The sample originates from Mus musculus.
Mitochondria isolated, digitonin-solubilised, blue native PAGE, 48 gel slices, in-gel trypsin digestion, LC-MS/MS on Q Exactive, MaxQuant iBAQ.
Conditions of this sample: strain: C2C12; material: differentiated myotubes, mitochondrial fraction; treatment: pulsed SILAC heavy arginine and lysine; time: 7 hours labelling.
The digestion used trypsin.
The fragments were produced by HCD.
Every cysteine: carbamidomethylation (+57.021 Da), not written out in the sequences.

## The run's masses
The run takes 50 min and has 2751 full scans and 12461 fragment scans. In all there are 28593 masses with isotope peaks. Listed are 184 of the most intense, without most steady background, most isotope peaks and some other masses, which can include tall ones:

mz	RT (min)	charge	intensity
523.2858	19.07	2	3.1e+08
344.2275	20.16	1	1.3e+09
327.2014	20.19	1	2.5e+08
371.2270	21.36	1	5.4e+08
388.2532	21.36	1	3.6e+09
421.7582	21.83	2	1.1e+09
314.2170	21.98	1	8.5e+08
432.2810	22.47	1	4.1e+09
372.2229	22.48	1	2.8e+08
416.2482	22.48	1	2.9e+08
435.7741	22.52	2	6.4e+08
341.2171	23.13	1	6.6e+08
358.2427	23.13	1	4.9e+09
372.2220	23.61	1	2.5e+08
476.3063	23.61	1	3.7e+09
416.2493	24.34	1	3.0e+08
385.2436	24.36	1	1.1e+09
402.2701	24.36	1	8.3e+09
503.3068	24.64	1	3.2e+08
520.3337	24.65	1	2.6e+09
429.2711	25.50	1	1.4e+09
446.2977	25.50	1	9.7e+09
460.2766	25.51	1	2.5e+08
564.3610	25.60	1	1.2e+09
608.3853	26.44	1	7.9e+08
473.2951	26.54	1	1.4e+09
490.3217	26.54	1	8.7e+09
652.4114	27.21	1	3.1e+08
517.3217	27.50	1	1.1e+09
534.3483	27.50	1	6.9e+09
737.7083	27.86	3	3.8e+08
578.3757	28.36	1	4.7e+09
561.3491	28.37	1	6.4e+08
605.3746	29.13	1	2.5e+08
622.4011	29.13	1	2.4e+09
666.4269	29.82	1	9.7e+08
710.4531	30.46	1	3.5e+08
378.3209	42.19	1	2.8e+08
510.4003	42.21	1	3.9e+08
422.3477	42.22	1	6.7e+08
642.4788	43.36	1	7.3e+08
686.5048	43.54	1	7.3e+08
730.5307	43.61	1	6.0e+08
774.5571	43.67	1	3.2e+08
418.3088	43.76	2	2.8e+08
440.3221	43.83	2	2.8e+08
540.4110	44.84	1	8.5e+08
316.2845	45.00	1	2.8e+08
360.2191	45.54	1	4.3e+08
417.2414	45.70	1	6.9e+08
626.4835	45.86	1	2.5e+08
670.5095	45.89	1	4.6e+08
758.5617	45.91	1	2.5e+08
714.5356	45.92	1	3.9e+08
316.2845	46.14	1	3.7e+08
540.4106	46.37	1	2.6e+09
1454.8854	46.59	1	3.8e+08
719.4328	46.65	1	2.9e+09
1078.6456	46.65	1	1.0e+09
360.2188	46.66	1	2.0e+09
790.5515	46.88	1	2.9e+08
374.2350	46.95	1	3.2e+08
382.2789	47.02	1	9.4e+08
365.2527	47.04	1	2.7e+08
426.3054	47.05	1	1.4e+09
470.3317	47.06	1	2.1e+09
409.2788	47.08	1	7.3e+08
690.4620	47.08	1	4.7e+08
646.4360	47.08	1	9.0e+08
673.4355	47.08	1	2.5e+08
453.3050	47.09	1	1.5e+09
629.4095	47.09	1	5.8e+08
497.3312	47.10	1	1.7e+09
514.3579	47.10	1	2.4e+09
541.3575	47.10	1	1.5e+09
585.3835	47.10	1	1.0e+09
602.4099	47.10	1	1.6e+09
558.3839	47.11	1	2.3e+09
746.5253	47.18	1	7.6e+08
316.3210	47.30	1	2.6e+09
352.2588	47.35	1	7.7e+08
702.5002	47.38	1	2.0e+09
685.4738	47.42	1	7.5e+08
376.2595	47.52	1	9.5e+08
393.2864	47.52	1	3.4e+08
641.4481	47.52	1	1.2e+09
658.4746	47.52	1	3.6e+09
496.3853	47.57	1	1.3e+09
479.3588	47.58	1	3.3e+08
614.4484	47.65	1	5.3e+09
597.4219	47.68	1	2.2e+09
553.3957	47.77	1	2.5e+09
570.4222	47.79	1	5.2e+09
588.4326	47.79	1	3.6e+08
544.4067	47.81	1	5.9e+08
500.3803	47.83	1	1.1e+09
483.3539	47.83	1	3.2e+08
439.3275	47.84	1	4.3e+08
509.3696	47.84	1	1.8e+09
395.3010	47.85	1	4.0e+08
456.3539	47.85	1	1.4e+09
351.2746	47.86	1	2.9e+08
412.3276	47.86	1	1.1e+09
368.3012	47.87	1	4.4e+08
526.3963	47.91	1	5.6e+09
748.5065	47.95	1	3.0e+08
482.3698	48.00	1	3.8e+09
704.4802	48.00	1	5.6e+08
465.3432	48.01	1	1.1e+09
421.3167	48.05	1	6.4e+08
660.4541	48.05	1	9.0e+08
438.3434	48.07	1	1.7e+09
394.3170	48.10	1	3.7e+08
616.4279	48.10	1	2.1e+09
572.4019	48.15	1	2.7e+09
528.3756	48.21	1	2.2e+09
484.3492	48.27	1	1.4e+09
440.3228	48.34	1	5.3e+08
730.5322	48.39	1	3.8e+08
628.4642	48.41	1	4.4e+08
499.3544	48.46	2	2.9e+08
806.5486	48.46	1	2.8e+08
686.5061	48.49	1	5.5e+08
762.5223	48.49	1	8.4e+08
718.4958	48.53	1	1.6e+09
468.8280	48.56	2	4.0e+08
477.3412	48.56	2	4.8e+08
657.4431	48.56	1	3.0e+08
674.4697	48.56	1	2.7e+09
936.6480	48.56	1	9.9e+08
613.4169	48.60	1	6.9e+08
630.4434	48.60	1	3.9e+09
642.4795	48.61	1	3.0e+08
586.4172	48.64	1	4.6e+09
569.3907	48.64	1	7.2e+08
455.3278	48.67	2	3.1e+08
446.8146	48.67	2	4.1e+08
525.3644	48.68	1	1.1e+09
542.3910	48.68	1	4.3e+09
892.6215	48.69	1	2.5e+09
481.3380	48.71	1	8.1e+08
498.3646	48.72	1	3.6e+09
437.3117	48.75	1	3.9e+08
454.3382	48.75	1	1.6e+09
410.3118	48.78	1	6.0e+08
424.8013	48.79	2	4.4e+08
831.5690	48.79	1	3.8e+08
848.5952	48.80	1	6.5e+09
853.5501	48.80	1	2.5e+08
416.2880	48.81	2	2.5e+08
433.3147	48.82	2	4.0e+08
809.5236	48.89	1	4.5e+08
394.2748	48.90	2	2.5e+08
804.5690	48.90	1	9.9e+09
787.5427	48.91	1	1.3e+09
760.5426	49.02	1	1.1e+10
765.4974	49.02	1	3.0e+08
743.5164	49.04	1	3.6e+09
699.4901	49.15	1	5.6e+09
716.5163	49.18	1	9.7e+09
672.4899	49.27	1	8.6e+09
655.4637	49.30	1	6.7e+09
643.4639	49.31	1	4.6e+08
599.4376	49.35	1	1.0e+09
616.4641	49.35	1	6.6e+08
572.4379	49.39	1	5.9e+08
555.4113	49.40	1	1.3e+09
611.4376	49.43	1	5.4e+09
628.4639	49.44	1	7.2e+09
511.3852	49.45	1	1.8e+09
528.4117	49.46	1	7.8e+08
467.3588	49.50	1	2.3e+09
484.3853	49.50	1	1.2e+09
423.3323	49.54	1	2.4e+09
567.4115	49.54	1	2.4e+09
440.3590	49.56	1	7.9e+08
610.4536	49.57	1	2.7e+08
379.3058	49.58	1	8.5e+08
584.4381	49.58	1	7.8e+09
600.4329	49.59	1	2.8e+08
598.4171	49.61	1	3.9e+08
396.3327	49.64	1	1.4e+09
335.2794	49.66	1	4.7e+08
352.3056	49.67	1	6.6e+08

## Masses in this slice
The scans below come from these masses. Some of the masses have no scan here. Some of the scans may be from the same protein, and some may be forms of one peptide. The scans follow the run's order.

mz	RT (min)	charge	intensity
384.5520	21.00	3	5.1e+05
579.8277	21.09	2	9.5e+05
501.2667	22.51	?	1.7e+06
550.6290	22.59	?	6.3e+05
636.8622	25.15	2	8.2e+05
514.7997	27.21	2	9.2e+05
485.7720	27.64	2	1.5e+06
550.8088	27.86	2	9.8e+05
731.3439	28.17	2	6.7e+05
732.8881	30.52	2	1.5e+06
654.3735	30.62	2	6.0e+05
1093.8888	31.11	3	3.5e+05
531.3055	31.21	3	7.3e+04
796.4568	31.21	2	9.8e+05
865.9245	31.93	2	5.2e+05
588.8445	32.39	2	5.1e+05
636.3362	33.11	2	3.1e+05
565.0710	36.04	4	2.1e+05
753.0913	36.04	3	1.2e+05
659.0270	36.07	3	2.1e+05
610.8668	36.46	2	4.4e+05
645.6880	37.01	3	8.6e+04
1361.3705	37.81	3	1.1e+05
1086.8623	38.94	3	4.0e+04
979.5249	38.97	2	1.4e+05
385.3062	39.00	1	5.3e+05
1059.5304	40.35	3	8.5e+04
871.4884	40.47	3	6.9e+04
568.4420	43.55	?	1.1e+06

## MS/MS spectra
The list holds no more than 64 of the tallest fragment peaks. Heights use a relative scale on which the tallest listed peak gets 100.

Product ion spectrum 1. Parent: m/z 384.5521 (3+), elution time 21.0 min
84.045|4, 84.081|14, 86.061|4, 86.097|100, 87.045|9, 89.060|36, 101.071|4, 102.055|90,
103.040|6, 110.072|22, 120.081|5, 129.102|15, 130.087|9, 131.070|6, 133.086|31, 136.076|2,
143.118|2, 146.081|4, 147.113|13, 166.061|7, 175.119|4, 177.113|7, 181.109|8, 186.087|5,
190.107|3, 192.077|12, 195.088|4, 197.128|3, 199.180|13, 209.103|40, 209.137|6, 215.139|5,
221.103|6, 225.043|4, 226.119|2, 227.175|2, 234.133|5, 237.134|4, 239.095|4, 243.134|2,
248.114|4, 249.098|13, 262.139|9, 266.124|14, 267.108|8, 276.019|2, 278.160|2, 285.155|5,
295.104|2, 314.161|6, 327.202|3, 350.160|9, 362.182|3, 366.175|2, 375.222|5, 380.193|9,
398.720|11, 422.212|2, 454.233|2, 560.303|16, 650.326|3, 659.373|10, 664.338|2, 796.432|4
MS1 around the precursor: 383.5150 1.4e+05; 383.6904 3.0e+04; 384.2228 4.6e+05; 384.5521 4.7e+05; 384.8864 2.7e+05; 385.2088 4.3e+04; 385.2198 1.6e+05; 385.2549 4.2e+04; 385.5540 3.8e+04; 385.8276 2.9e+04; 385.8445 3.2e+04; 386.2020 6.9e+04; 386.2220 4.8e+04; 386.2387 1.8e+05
Putative IDs:
* LLEHVGQLDK - 99%
From: Telomerase protein component 1 (Tep1, P97499)
Peaks accounted for: 86.10: imm L/I, 102.06: imm E, 110.07: imm H, 560.30: y5, 129.10: y1-H2O, 84.08: imm K-NH3, 199.18: a2, 147.11: y1, 398.72: y7++, 659.37: y6, 130.09: y1-NH3, 380.19: int LEH, 262.14: y2, 375.22: y3, 285.16: int VGQ, 796.43: y7, 84.05: imm E-H2O, 101.07: imm Q, 362.18: int LEH-H2O, 422.21: int HVGQ, 454.23: y8-H2O++, 227.18: b2, 366.18: int EHV

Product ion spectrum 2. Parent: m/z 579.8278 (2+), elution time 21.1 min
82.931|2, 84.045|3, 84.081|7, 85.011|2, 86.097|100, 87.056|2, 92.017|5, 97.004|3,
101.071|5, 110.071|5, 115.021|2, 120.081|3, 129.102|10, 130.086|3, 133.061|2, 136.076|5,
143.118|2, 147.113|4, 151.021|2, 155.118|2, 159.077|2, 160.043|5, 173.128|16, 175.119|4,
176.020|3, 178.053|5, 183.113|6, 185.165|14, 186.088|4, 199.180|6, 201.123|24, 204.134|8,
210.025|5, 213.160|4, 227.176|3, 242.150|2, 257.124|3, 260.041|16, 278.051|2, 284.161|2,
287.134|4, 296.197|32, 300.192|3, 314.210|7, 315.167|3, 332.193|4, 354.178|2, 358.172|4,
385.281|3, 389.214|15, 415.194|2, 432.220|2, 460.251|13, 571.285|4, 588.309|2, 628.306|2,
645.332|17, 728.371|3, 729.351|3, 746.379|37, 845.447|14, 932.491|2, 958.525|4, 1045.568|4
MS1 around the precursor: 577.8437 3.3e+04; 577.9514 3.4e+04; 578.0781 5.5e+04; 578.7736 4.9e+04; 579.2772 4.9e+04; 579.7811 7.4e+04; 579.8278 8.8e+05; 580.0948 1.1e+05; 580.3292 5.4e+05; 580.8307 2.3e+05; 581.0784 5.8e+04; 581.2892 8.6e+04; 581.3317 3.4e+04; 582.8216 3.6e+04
Putative IDs:
* LSLVTGQAGQGK - 99%
From: Telomerase protein component 1 (Tep1, P97499)
Peaks accounted for: 86.10: imm L/I, 746.38: y8, 296.20: b3-H2O, 201.12: b2, 645.33: y7, 173.13: a2, 389.21: y4, 185.17: int LV-CO, 845.45: y9, 460.25: y5, 129.10: y1-H2O, 204.13: y2, 314.21: b3, 84.08: imm K-NH3, 183.11: b2-H2O, 101.07: imm Q, 213.16: int LV, 332.19: y3, 147.11: y1, 287.13: int TGQ, 186.09: int GQ, 571.29: y6-NH3, 1045.57: y11, 358.17: int TGQA, 958.53: y10, 729.35: y8-NH3, 257.12: int GQA, 84.05: imm Q-NH3, 315.17: y3-NH3, 130.09: y1-NH3, 728.37: y8-H2O, 300.19: int SLV, 159.08: int TG, 588.31: y6, 628.31: y7-NH3

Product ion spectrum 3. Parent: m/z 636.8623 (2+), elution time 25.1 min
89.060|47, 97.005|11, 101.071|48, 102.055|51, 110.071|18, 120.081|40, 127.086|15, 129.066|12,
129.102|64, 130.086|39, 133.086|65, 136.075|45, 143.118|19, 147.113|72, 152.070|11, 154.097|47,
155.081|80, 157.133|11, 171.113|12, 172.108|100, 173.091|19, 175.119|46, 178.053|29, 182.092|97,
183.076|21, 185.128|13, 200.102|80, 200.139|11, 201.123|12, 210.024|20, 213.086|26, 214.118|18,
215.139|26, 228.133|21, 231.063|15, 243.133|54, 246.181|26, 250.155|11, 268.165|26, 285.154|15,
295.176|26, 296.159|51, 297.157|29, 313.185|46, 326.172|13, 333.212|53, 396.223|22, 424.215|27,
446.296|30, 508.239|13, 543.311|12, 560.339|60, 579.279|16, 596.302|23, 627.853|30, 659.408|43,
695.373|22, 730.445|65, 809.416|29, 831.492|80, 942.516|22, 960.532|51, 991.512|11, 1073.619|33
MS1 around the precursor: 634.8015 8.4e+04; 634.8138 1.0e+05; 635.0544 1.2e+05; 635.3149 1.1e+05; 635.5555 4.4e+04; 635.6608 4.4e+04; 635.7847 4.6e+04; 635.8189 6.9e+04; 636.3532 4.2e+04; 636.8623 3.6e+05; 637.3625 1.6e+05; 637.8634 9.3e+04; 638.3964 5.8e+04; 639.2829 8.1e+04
Putative IDs:
* QALETAVNLSVK - 99%
From: Telomerase protein component 1 (Tep1, P97499)
Peaks accounted for: 172.11: a2, 182.09: b2-H2O, 831.49: y8, 155.08: int TA-H2O, 200.10: b2, 147.11: y1, 730.45: y7, 129.10: y1-H2O, 560.34: y5, 243.13: int LE, 333.21: y3, 960.53: y9, 296.16: b3-NH3, 102.06: imm E, 101.07: a1, 313.19: b3, 659.41: y6, 130.09: y1-NH3, 1073.62: y10, 627.85: prec-H2O++, 446.30: y4, 809.42: b8-H2O, 424.22: b4-H2O, 295.18: b3-H2O, 246.18: y2, 215.14: int LE-CO, 596.30: b6-H2O, 695.37: b7-H2O, 942.52: y9-H2O, 183.08: b2-NH3, 228.13: int NL, 173.09: int TA, 143.12: int AV-CO, 214.12: int VN, 285.15: int AVN, 185.13: int AL, 543.31: y5-NH3, 201.12: int LS, 171.11: int AV, 200.14: int NL-CO, 157.13: int AL-CO

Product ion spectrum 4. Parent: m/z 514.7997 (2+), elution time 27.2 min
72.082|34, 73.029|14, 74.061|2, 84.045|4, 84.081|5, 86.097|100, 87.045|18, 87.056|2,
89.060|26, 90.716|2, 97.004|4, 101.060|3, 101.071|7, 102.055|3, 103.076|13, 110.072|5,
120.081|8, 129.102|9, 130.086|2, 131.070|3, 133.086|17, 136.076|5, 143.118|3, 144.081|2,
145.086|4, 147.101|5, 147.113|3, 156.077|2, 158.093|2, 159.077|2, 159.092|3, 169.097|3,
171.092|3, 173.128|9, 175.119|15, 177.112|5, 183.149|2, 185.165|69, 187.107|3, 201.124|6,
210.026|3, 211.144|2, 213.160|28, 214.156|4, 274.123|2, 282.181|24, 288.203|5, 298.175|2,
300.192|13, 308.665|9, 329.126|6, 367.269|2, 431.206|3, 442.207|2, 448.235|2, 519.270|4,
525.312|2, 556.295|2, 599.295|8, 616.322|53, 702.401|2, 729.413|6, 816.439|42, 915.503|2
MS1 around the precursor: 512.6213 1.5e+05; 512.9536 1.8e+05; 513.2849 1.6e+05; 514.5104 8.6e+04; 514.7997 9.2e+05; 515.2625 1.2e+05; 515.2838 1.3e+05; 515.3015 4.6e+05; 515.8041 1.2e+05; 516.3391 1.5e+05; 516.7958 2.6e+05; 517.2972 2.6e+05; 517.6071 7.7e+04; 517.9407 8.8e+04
Putative IDs:
* LVSLPACLR - 99%
From: Telomerase protein component 1 (Tep1, P97499)
Peaks accounted for: 86.10: imm L/I, 185.17: a2, 616.32: y5, 816.44: y7, 72.08: imm V, 213.16: b2, 282.18: b3-H2O, 175.12: y1, 300.19: b3, 173.13: int SL-CO, 308.67: y5++, 599.30: y5-NH3, 201.12: int SL, 329.13: int PAC, 729.41: y6, 288.20: y2, 519.27: y4, 431.21: y3-NH3, 187.11: int VS, 169.10: int PA, 158.09: y1-NH3, 448.24: y3, 211.14: int LP, 274.12: int CL, 298.18: int SLP, 183.15: int LP-CO, 915.50: y8

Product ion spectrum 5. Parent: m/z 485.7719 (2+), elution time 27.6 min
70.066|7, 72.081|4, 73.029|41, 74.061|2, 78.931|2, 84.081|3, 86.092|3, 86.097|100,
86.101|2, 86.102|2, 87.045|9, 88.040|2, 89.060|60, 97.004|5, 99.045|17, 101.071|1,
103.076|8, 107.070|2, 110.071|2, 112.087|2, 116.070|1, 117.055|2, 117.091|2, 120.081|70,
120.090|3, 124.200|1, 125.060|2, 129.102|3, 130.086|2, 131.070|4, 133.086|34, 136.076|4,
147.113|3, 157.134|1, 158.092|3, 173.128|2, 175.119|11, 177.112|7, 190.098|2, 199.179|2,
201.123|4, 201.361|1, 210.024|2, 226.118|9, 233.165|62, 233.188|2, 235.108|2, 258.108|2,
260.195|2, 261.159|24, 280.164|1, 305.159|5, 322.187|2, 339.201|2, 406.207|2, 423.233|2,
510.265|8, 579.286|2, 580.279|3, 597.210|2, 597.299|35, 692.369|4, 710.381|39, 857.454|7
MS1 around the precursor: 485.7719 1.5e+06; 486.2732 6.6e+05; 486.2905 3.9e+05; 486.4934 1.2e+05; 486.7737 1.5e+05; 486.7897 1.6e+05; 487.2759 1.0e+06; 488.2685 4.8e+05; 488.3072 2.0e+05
Putative IDs:
* LFISSTFR - 99%
From: Telomerase protein component 1 (Tep1, P97499)
Peaks accounted for: 86.10: imm L/I, 120.08: imm F, 233.17: a2, 710.38: y6, 597.30: y5, 261.16: b2, 175.12: y1, 510.27: y4, 857.45: y7, 305.16: y2-NH3, 692.37: y6-H2O, 201.12: int IS, 158.09: y1-NH3, 173.13: int IS-CO, 406.21: y3-NH3, 322.19: y2, 74.06: imm T, 112.09: imm R-NH3, 579.29: y5-H2O, 423.23: y3

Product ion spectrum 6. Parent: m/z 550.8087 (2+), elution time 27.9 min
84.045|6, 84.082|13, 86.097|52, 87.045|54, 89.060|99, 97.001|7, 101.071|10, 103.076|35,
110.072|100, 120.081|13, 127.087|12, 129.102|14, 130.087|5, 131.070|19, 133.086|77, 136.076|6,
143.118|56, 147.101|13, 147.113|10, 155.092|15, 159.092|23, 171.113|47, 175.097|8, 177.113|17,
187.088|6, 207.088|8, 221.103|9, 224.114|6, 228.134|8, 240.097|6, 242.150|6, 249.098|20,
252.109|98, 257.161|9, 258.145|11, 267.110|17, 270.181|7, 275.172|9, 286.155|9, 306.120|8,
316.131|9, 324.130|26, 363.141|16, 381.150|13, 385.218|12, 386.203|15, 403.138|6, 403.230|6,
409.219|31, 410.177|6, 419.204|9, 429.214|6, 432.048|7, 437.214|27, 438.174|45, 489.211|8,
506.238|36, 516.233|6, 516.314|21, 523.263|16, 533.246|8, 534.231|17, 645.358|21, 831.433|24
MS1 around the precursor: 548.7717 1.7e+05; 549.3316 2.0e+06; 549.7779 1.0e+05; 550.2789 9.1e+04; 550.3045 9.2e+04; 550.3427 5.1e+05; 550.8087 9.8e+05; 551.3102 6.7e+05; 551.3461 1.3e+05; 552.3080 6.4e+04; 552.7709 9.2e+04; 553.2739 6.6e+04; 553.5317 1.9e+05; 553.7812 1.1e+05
Putative IDs:
* GLVWELQQK - 99%
From: Telomerase protein component 1 (Tep1, P97499)
Peaks accounted for: 143.12: a2, 86.10: imm L/I, 171.11: b2, 831.43: y6, 159.09: imm W, 645.36: y5, 516.31: y4, 386.20: y3-NH3, 129.10: y1-H2O, 84.08: imm K-NH3, 385.22: y3-H2O, 258.15: y2-NH3, 147.11: y1, 101.07: imm Q, 275.17: y2, 257.16: y2-H2O, 270.18: b3, 84.05: imm E-H2O, 429.21: int WEL, 403.23: y3, 130.09: y1-NH3

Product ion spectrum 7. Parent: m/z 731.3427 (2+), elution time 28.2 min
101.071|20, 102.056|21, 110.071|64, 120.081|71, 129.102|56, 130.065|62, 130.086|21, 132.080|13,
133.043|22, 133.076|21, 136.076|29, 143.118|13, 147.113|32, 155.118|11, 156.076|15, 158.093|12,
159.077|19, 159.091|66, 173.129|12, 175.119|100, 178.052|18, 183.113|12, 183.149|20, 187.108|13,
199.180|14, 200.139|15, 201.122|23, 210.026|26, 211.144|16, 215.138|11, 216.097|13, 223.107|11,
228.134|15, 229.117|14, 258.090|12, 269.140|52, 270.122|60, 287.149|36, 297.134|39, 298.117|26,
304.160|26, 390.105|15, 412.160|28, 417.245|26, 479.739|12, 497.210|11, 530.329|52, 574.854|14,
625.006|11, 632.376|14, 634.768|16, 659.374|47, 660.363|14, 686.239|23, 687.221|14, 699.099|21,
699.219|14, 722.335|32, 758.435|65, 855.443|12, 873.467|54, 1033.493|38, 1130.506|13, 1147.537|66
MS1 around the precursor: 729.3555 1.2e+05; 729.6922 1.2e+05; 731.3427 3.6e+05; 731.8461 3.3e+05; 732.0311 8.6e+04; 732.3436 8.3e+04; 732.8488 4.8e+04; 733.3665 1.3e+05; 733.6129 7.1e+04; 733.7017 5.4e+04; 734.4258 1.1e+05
Putative IDs:
* QWNCDVELLER - 99%
From: Telomerase protein component 1 (Tep1, P97499)
Peaks accounted for: 175.12: y1, 159.09: imm W, 1147.54: y9, 758.44: y6, 873.47: y7, 530.33: y4, 659.37: y5, 297.13: b2-H2O, 1033.49: y8, 287.15: a2, 722.34: prec-H2O++, 412.16: b3-NH3, 298.12: b2-NH3, 417.25: y3, 304.16: y2, 201.12: int VE-CO, 686.24: b5-H2O, 133.04: imm C(cam), 102.06: imm E, 101.07: a1, 390.11: int NCD, 687.22: b5-NH3, 229.12: int VE, 1130.51: y9-NH3, 158.09: y1-NH3

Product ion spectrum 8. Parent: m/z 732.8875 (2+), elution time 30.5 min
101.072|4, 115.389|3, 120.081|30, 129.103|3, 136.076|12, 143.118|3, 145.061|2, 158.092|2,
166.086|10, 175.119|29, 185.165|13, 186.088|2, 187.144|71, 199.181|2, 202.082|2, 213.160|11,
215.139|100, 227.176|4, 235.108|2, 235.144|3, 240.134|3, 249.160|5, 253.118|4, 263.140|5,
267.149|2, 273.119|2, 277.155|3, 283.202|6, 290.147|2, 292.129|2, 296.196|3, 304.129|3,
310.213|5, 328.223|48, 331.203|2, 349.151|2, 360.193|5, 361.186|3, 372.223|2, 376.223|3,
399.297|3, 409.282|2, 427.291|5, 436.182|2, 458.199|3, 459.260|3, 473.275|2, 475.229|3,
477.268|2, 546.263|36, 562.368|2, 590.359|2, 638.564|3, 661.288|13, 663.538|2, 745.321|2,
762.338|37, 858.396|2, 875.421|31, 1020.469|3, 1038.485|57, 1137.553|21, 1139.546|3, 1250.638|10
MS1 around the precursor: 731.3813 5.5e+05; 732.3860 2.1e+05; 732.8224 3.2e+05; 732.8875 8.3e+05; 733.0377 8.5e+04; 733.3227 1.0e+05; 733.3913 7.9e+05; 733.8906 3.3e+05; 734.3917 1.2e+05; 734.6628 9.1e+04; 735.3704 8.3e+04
Putative IDs:
* TLLVYLTDANADR - 99%
From: Telomerase protein component 1 (Tep1, P97499)
Peaks accounted for: 215.14: b2, 187.14: a2, 1038.49: y9, 328.22: b3, 762.34: y7, 546.26: y5, 875.42: y8, 175.12: y1, 1137.55: y10, 185.17: int LV-CO, 661.29: y6, 136.08: imm Y, 213.16: int LV, 1250.64: y11, 249.16: int YL-CO, 427.29: b4, 263.14: int VY, 310.21: b3-H2O, 227.18: int LL, 235.14: int VY-CO, 361.19: y3, 475.23: y4, 376.22: int LVY, 277.16: int YL, 1020.47: y9-H2O, 399.30: a4, 458.20: y4-NH3, 409.28: b4-H2O, 273.12: y2-NH3, 158.09: y1-NH3, 186.09: int AN, 858.40: y8-NH3, 290.15: y2, 477.27: int VYLT, 199.18: int LL-CO, 590.36: b5

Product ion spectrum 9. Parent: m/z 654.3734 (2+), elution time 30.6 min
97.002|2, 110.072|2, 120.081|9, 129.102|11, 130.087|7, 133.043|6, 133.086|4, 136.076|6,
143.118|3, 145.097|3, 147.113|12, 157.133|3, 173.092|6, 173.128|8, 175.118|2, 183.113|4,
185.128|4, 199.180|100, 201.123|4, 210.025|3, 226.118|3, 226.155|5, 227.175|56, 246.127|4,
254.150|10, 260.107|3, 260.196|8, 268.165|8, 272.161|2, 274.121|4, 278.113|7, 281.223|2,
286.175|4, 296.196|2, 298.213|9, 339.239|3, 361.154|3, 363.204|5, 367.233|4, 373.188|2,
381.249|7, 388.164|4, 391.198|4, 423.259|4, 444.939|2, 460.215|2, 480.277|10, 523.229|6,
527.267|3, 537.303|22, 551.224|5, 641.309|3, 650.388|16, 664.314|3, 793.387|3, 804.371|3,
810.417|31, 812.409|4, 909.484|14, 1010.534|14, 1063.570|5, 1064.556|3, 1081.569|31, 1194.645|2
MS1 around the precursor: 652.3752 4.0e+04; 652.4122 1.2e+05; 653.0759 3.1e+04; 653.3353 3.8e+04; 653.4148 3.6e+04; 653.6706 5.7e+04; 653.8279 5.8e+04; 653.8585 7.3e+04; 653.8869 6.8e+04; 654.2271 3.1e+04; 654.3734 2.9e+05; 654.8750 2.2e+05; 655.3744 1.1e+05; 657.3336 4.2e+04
Putative IDs:
* LLATVCLGGYLK - 99%
From: Telomerase protein component 1 (Tep1, P97499)
Peaks accounted for: 199.18: a2, 227.18: b2, 810.42: y7, 1081.57: y10, 537.30: y5, 650.39: y6, 1010.53: y9, 909.48: y8, 147.11: y1, 129.10: y1-H2O, 480.28: y4, 254.15: int ATV-H2O, 298.21: b3, 268.17: int LAT-H2O, 260.20: y2, 173.13: int TV-CO, 278.11: int GGY, 130.09: y1-NH3, 381.25: b4-H2O, 173.09: int AT, 136.08: imm Y, 133.04: imm C(cam), 274.12: int CL, 423.26: y3, 246.13: int CL-CO, 201.12: int TV, 185.13: int LA, 286.18: int LAT, 388.16: int CLGG, 183.11: int TV-H2O, 391.20: int LGGY, 157.13: int LA-CO, 145.10: int AT-CO, 361.15: int TVC, 793.39: y7-NH3, 260.11: int VC, 272.16: int ATV, 1194.65: y11, 373.19: int VCL

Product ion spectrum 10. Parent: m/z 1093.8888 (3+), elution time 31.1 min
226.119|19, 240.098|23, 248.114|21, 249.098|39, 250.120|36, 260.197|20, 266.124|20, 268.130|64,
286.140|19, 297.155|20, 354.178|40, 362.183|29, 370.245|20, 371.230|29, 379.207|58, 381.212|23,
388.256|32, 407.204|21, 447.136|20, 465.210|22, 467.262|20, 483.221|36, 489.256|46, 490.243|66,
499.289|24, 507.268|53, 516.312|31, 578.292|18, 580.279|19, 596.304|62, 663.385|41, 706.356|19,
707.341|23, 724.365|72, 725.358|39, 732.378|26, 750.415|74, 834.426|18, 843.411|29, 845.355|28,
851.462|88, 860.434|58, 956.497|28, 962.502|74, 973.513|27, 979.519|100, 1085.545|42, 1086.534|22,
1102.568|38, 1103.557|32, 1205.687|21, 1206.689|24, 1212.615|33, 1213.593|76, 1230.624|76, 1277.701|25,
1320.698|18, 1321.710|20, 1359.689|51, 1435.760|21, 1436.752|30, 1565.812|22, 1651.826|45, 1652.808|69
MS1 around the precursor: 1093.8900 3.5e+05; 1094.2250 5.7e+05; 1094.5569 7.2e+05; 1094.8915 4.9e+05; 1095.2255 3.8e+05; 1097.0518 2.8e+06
Putative IDs:
* QHLQPGAQLEQPTSISEDDLIQTSFQQLK - 99%
From: Telomerase protein component 1 (Tep1, P97499)
Peaks accounted for: 979.52: y8, 851.46: y7, 1230.62: b11, 1213.59: b11-NH3, 750.42: y6, 962.50: y8-NH3, 490.24: b4-NH3, 268.13: int PTS-H2O, 596.30: int PGAQLE, 379.21: b3, 860.43: b8, 507.27: b4, 489.26: b4-H2O, 1651.83: y14, 1085.55: b10-NH3, 663.39: y5, 354.18: int QPGA, 249.10: b2-NH3, 1102.57: b10, 1212.62: b11-H2O, 388.26: y3, 516.31: y4, 1436.75: y12 isotope, 362.18: b3-NH3, 371.23: y3-NH3, 843.41: b8-NH3, 956.50: b9-NH3, 973.51: b9, 732.38: b7, 1206.69: y10 isotope, 499.29: y4-NH3, 248.11: b2-H2O, 1435.76: y12, 1205.69: y10, 260.20: y2, 1321.71: y11 isotope, 370.25: y3-H2O, 447.14: int SEDD, 266.12: b2, 467.26: int PGAQL, 286.14: int PTS, 226.12: int QP, 706.36: b13-NH3++, 1320.70: y11, 834.43: y7-NH3

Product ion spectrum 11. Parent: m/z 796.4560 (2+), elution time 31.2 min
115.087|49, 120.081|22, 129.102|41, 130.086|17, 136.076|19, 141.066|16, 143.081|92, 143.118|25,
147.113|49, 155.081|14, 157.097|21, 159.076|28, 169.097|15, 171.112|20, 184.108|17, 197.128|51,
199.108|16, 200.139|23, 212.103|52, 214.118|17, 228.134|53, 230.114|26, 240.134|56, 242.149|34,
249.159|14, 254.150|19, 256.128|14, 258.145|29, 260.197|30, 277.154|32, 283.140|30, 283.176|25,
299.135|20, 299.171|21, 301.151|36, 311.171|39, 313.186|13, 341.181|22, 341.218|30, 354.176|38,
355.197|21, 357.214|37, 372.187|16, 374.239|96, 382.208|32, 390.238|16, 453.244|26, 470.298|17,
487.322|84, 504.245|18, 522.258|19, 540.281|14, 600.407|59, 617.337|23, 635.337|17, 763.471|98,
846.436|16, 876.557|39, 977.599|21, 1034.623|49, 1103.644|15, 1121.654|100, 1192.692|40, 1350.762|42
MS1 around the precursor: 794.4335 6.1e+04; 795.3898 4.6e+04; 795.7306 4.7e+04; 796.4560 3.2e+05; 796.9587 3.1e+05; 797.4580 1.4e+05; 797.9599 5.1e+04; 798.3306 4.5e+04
Putative IDs:
* AAVGTASGTIYLLNLK - 99%
From: Telomerase protein component 1 (Tep1, P97499)
Peaks accounted for: 1121.65: y10, 763.47: y6, 374.24: y3, 143.08: b2, 487.32: y4, 600.41: y5, 240.13: int VGT-H2O, 228.13: int LN, 212.10: int GTA-H2O, 147.11: y1, 1034.62: y9, 115.09: a2, 1350.76: y13, 129.10: y1-H2O, 1192.69: y11, 876.56: y7, 357.21: y3-NH3, 242.15: b3, 382.21: b5-H2O, 277.15: int IY, 260.20: y2, 341.22: int LLN, 258.15: int VGT, 159.08: int GT, 230.11: int GTA, 453.24: b6-H2O, 143.12: int AV-CO, 200.14: int LN-CO, 977.60: y8, 299.17: b4, 157.10: int VG, 171.11: int AV, 136.08: imm Y, 470.30: y4-NH3, 130.09: y1-NH3, 390.24: int IYL, 141.07: int GT-H2O, 1103.64: y10-H2O, 249.16: int IY-CO, 540.28: b7-H2O

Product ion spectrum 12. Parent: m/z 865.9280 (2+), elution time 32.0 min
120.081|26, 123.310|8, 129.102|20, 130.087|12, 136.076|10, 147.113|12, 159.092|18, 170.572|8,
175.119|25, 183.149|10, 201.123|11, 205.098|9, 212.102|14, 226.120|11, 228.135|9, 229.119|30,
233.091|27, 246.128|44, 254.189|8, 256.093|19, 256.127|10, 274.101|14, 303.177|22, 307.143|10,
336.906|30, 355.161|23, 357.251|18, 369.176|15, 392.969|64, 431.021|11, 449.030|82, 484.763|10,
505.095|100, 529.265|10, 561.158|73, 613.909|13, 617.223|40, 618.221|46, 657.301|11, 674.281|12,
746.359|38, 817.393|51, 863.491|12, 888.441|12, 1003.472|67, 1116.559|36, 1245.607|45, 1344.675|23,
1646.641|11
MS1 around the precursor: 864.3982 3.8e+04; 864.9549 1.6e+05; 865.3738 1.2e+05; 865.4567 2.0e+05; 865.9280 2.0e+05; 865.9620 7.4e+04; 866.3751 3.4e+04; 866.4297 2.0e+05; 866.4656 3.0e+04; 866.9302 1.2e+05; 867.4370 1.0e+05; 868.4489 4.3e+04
Putative IDs:
* IDGTVELWAWQEGAR - 99%
From: Telomerase protein component 1 (Tep1, P97499)
Peaks accounted for: 1003.47: y8, 817.39: y7, 1245.61: y10, 746.36: y6, 1116.56: y9, 229.12: b2, 175.12: y1, 1344.68: y11, 303.18: y3, 159.09: imm W, 369.18: b4-H2O, 201.12: a2

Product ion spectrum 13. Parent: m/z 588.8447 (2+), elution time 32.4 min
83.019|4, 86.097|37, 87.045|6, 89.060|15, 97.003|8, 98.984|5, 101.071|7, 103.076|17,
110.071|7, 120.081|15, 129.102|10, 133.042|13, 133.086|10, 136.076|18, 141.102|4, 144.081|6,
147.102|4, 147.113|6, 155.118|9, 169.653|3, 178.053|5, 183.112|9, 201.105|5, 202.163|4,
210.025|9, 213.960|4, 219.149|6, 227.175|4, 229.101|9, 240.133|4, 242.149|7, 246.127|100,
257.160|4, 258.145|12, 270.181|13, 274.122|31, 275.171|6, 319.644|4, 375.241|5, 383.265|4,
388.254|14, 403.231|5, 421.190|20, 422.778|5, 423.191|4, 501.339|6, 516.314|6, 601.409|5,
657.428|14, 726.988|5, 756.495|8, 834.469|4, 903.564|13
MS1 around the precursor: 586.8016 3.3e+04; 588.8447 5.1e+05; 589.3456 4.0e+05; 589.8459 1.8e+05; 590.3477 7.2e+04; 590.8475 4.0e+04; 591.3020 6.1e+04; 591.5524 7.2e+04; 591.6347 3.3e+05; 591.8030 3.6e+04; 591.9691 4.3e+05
Putative IDs:
* CLFVGVLLQK - 99%
From: Telomerase protein component 1 (Tep1, P97499)
Peaks accounted for: 246.13: a2, 86.10: imm L/I, 274.12: b2, 421.19: b3, 120.08: imm F, 657.43: y6, 388.25: y3, 133.04: a1, 270.18: int GVL, 903.56: y8, 258.15: y2-NH3, 129.10: y1-H2O, 756.50: y7, 101.07: imm Q, 242.15: int LQ, 147.11: y1, 501.34: y4, 275.17: y2, 403.23: int FVGV, 383.27: int GVLL, 227.18: int LL, 257.16: y2-H2O

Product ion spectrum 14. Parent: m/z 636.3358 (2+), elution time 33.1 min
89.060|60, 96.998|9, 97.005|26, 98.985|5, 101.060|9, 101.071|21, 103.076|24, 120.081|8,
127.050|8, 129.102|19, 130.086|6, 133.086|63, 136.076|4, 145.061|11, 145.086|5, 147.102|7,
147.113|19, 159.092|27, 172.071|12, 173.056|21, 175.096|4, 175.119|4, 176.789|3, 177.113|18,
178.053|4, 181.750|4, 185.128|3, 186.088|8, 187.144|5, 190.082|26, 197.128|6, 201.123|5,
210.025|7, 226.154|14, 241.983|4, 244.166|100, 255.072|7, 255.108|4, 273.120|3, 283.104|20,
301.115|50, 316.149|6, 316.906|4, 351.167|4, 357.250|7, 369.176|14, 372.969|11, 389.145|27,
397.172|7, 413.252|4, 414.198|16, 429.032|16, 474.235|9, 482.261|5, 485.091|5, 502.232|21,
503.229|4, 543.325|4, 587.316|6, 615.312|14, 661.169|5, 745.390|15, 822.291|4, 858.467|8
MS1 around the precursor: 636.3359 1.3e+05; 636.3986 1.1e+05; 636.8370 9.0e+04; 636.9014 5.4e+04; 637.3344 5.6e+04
Putative IDs:
* N[Deamidated]GQLISDWIPK - 95%
From: Telomerase protein component 1 (Tep1, P97499)
Peaks accounted for: 244.17: y2, 301.12: b3, 389.15: int SDW, 159.09: imm W, 502.23: int ISDW, 101.07: imm Q, 173.06: b2, 283.10: b3-H2O, 147.11: y1, 129.10: y1-H2O, 414.20: b4, 745.39: y6, 226.15: y2-H2O, 145.06: a2, 858.47: y7, 357.25: y3, 397.17: b4-NH3, 130.09: y1-NH3, 316.15: int ISD, 543.33: y4, 273.12: a3

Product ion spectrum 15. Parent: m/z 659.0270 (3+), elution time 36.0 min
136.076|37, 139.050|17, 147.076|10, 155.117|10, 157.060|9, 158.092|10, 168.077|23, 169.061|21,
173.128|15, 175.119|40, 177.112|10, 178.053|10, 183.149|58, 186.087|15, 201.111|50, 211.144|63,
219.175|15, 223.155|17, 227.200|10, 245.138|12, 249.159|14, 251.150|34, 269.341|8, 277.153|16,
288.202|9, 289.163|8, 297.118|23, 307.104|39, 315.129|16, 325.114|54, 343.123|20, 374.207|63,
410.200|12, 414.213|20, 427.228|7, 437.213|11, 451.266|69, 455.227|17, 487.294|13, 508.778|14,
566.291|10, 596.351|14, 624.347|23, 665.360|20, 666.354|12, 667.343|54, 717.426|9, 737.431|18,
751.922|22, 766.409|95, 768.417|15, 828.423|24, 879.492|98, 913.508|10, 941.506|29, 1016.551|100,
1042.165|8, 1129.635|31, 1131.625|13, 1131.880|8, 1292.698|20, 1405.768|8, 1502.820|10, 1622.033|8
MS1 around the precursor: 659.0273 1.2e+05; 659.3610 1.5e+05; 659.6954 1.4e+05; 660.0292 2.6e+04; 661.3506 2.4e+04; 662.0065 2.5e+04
Putative IDs:
* QGSSLPLYLHLVTDYLR - 99%
From: Telomerase protein component 1 (Tep1, P97499)
Peaks accounted for: 1016.55: y8, 879.49: y7, 766.41: y6, 451.27: y3, 374.21: int PLY, 211.14: int LP, 183.15: int LP-CO, 667.34: y5, 175.12: y1, 136.08: imm Y, 251.15: int LH, 1129.64: y9, 941.51: b9-H2O, 828.42: b8-H2O, 168.08: b2-H2O, 624.35: int PLYLH, 751.92: y12++, 169.06: b2-NH3, 343.12: b4-NH3, 1292.70: y10, 665.36: b7-H2O, 414.21: int YLH, 737.43: int PLYLHL, 223.16: int LH-CO, 455.23: b5-H2O, 277.15: int LY, 186.09: b2, 508.78: y8++, 249.16: int LY-CO, 487.29: int LPLY, 158.09: a2, 566.29: y4, 288.20: y2

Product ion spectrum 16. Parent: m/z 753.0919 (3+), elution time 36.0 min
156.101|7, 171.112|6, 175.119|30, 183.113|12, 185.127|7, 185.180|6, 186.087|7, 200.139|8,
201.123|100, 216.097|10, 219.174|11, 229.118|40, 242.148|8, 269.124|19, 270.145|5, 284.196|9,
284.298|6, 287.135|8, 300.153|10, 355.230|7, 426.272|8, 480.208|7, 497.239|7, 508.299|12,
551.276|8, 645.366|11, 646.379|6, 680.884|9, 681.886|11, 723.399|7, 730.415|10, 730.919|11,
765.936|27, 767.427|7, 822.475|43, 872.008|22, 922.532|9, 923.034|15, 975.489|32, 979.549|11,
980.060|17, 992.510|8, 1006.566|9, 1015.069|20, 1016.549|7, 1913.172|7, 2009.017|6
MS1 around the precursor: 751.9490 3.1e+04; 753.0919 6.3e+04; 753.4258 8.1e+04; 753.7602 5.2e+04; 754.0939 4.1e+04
Putative IDs:
* DIANTVLAVAALLPACRPHVR - 99%
From: Telomerase protein component 1 (Tep1, P97499)
Peaks accounted for: 201.12: a2, 822.48: y15++, 229.12: b2, 975.49: y8-NH3, 175.12: y1, 765.94: y14++, 872.01: y16++, 1015.07: y19++, 269.12: int ANT-H2O, 923.03: y17++ isotope, 508.30: y4, 645.37: y11++, 730.92: y13++ isotope, 979.55: y18++, 216.10: int NT, 730.42: y13++, 300.15: b3, 922.53: y17++, 1006.57: y19-NH3++, 284.20: int VLA, 680.88: y12++, 992.51: y8, 287.14: int ANT, 242.15: int AVA, 185.13: int IA, 355.23: int LAVA, 497.24: b5-H2O, 186.09: int AN, 171.11: int AV

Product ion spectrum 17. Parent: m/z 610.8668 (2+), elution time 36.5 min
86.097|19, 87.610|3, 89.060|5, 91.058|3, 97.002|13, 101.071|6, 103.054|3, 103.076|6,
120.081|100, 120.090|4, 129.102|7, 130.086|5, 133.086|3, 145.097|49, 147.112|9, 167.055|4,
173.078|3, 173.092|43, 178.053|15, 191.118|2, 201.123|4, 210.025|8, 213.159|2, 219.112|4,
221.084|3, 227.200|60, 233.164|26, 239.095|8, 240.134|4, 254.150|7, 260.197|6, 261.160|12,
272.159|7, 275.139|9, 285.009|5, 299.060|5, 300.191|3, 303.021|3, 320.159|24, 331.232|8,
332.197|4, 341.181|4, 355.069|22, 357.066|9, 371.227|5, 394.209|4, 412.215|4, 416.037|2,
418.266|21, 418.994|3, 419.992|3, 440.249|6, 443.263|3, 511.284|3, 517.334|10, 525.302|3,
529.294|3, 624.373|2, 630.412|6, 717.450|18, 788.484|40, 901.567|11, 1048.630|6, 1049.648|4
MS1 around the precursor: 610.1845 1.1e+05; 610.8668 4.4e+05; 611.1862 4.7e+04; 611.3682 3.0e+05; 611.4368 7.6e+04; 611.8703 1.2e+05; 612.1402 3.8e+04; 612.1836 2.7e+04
Putative IDs:
* TAFLASLVSALK - 99%
From: Telomerase protein component 1 (Tep1, P97499)
Peaks accounted for: 120.08: imm F, 145.10: a2, 173.09: b2, 788.48: y8, 233.16: int FL-CO, 320.16: b3, 418.27: y4, 86.10: imm L/I, 717.45: y7, 261.16: int FL, 901.57: y9, 517.33: y5, 147.11: y1, 331.23: y3, 272.16: int LAS, 129.10: y1-H2O, 254.15: int LAS-H2O, 630.41: y6, 260.20: y2, 1048.63: y10, 371.23: int ASLV, 130.09: y1-NH3, 219.11: int AF, 201.12: int SL, 332.20: int AFL, 300.19: int SLV, 213.16: int LV, 191.12: int AF-CO

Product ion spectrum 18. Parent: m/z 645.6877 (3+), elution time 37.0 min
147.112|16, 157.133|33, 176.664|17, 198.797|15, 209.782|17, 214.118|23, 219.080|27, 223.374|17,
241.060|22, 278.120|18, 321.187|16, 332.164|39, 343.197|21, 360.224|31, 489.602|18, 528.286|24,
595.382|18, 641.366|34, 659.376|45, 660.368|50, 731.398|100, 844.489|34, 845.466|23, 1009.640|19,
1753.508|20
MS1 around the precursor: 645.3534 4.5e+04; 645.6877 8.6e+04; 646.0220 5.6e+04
Putative IDs:
* M[Oxidation]ALLTLLCSALASNVNVK selected as M+1 - 90%
From: Telomerase protein component 1 (Tep1, P97499)
Peaks accounted for: 731.40: y7, 660.37: y6, 659.38: b6, 332.16: b3, 641.37: b6-H2O, 844.49: y8, 360.22: y3, 219.08: b2, 528.29: b5-H2O, 214.12: int NV, 343.20: y3-NH3, 595.38: b6-CH4SO, 147.11: y1

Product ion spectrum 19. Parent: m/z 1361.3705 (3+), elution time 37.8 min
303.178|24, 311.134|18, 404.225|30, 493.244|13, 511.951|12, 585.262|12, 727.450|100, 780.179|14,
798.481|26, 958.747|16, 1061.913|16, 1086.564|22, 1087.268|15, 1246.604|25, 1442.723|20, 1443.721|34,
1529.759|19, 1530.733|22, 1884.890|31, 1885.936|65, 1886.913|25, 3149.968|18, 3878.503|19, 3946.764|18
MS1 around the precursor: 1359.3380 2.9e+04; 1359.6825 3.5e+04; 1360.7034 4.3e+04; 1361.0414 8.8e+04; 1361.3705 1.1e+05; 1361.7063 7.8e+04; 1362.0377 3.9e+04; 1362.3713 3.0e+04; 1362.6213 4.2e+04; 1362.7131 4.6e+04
Putative IDs:
* QQASLLTQYPLLLLQQAASQPEESPVCCQAPLLTQR selected as M+2 - 85%
From: Telomerase protein component 1 (Tep1, P97499)
Peaks accounted for: 727.45: y6, 1443.72: y12 isotope, 1884.89: y16, 404.23: y3, 798.48: y7, 1246.60: y10, 303.18: y2, 1086.56: y9, 1442.72: y12, 1529.76: y13, 311.13: b3-NH3

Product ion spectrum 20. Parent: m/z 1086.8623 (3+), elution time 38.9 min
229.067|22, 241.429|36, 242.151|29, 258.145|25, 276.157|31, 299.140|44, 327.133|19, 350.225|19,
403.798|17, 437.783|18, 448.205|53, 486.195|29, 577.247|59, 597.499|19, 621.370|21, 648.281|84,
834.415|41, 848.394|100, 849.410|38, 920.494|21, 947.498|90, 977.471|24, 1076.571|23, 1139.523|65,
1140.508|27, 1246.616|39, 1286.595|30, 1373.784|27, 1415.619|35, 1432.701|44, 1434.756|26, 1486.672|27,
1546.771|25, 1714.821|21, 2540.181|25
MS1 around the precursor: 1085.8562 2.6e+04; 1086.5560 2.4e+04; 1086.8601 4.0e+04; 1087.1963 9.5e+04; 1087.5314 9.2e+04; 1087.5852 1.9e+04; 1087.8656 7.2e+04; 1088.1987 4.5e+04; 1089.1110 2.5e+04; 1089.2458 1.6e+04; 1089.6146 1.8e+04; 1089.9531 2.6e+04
Putative IDs:
* YYSAIVHLPSDWIQVAEFYQSLAEGDEK - 99%
From: Telomerase protein component 1 (Tep1, P97499)
Peaks accounted for: 848.39: y8, 947.50: b8, 648.28: y6, 1139.52: y10, 577.25: y5, 448.21: y4, 299.14: a2, 1432.70: b12, 834.42: b7, 1246.62: b11, 1415.62: y12, 276.16: y2, 1286.60: y11, 242.15: int IQ, 486.20: int PSDW, 1486.67: y13, 258.15: y2-H2O, 327.13: b2

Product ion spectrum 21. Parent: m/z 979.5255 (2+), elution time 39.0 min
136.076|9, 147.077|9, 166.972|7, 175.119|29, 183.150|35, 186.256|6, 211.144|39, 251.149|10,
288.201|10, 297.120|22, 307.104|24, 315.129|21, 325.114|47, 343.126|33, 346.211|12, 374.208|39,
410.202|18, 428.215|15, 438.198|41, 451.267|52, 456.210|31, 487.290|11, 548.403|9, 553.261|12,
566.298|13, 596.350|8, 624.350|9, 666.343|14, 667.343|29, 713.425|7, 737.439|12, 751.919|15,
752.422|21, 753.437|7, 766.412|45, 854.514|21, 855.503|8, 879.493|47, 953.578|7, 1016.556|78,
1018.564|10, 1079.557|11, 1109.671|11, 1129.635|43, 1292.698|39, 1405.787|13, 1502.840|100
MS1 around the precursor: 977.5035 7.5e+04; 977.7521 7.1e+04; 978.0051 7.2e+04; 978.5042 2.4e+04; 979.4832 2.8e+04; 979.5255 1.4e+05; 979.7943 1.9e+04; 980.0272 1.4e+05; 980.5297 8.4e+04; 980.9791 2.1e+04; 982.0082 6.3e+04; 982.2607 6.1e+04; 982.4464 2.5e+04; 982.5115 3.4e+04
Relative to scan 15, this peptide measures about 17.02 Da lighter. Recurring here: scan 15's y4, y5, y6, y7, y8, y9, y10 and y12++.
Putative IDs:
* [Gln->pyro-Glu]-QGSSLPLYLHLVTDYLR - 99%
From: Telomerase protein component 1 (Tep1, P97499)
Peaks accounted for: 1502.84: y12, 1016.56: y8, 451.27: y3, 879.49: y7, 325.11: b4-H2O, 766.41: y6, 1129.64: y9, 438.20: b5-H2O, 1292.70: y10, 211.14: int LP, 374.21: int PLY, 183.15: int LP-CO, 343.13: b4, 456.21: b5, 667.34: y5, 175.12: y1, 752.42: y12++ isotope, 315.13: a4, 428.22: a5, 751.92: y12++, 666.34: b7, 566.30: y4, 1405.79: y11, 737.44: int PLYLHL, 553.26: b6, 1079.56: b10, 487.29: int LPLY, 288.20: y2, 251.15: int LH, 136.08: imm Y, 624.35: int PLYLH

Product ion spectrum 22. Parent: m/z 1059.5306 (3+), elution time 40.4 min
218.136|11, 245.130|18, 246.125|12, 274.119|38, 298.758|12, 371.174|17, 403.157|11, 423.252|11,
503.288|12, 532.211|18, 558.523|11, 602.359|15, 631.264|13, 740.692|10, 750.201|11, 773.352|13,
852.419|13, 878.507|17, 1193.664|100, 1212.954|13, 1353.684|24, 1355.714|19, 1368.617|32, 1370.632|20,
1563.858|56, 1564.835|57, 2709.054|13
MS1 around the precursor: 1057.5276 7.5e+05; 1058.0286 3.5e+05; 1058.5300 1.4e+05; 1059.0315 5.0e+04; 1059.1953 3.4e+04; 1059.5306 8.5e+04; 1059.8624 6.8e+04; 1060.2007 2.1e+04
Putative IDs:
* SWEEVLAASHSGNPFPLCPFAYLVQSLR selected as M+1 - 90%
From: Telomerase protein component 1 (Tep1, P97499)
Peaks accounted for: 1193.66: y10, 1563.86: y13, 274.12: b2, 1368.62: b13, 1353.68: y11, 532.21: b4, 245.13: int PF, 878.51: y7, 371.17: int PLC, 602.36: y5, 631.26: b5, 503.29: y4, 246.13: a2, 403.16: b3

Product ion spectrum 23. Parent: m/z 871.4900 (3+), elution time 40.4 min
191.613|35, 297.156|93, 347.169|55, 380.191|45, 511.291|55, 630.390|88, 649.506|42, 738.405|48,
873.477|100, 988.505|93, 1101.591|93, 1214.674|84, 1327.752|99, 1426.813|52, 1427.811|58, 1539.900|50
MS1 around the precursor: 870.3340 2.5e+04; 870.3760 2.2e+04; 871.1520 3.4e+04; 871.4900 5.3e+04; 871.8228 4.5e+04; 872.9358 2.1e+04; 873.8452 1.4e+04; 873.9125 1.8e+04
Putative IDs:
* FAQSLQPAQTLVLIIDGADKLVDR selected as M+1 - 90%
From: Telomerase protein component 1 (Tep1, P97499)
Peaks accounted for: 873.48: y8, 1327.75: y12, 988.51: y9, 1101.59: y10, 297.16: int QPA, 630.39: y5, 1214.67: y11, 1427.81: y13 isotope, 347.17: b3, 1426.81: y13, 1539.90: y14

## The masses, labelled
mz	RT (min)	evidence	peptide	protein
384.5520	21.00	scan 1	LLEHVGQLDK	Tep1
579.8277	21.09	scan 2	LSLVTGQAGQGK	Tep1
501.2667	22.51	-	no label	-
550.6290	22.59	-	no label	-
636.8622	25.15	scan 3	QALETAVNLSVK	Tep1
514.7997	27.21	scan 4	LVSLPACLR	Tep1
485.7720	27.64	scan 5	LFISSTFR	Tep1
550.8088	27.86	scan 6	GLVWELQQK	Tep1
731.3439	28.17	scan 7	QWNCDVELLER	Tep1
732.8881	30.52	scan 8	TLLVYLTDANADR	Tep1
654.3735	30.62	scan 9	LLATVCLGGYLK	Tep1
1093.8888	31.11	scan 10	QHLQPGAQLEQPTSISEDDLIQTSFQQLK	Tep1
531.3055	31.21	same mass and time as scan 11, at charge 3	AAVGTASGTIYLLNLK	Tep1
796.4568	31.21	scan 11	AAVGTASGTIYLLNLK	Tep1
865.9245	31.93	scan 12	IDGTVELWAWQEGAR	Tep1
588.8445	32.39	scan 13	CLFVGVLLQK	Tep1
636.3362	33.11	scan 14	N[Deamidated]GQLISDWIPK	Tep1
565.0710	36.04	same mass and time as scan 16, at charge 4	DIANTVLAVAALLPACRPHVR	Tep1
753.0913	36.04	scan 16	DIANTVLAVAALLPACRPHVR	Tep1
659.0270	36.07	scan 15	QGSSLPLYLHLVTDYLR	Tep1
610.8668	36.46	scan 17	TAFLASLVSALK	Tep1
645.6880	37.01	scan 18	M[Oxidation]ALLTLLCSALASNVNVK selected as M+1	Tep1
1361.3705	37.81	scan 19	QQASLLTQYPLLLLQQAASQPEESPVCCQAPLLTQR selected as M+2	Tep1
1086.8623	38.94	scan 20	YYSAIVHLPSDWIQVAEFYQSLAEGDEK	Tep1
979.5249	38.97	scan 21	[Gln->pyro-Glu]-QGSSLPLYLHLVTDYLR	Tep1
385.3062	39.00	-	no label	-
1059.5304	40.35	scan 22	SWEEVLAASHSGNPFPLCPFAYLVQSLR selected as M+1	Tep1
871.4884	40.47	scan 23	FAQSLQPAQTLVLIIDGADKLVDR selected as M+1	Tep1
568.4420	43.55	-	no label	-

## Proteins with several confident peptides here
- Scans 1, 2, 3, 4, 5, 6, 7, 8, 9, 10, 11, 12, 13, 14, 15, 16, 17, 18, 19, 20, 21, 22 and 23: 22 peptides of Telomerase protein component 1 (Tep1, P97499). These scans cover residues 250-267, 307-327, 329-356, 358-366, 653-663, 666-677, 687-699, 818-827, 861-870, 910-917, 1119-1147, 1172-1195, 1247-1255, 1260-1294, 1366-1382, 1456-1483, 1621-1656, 1698-1713, 1780-1791 and 1869-1883 of its 2629 residues.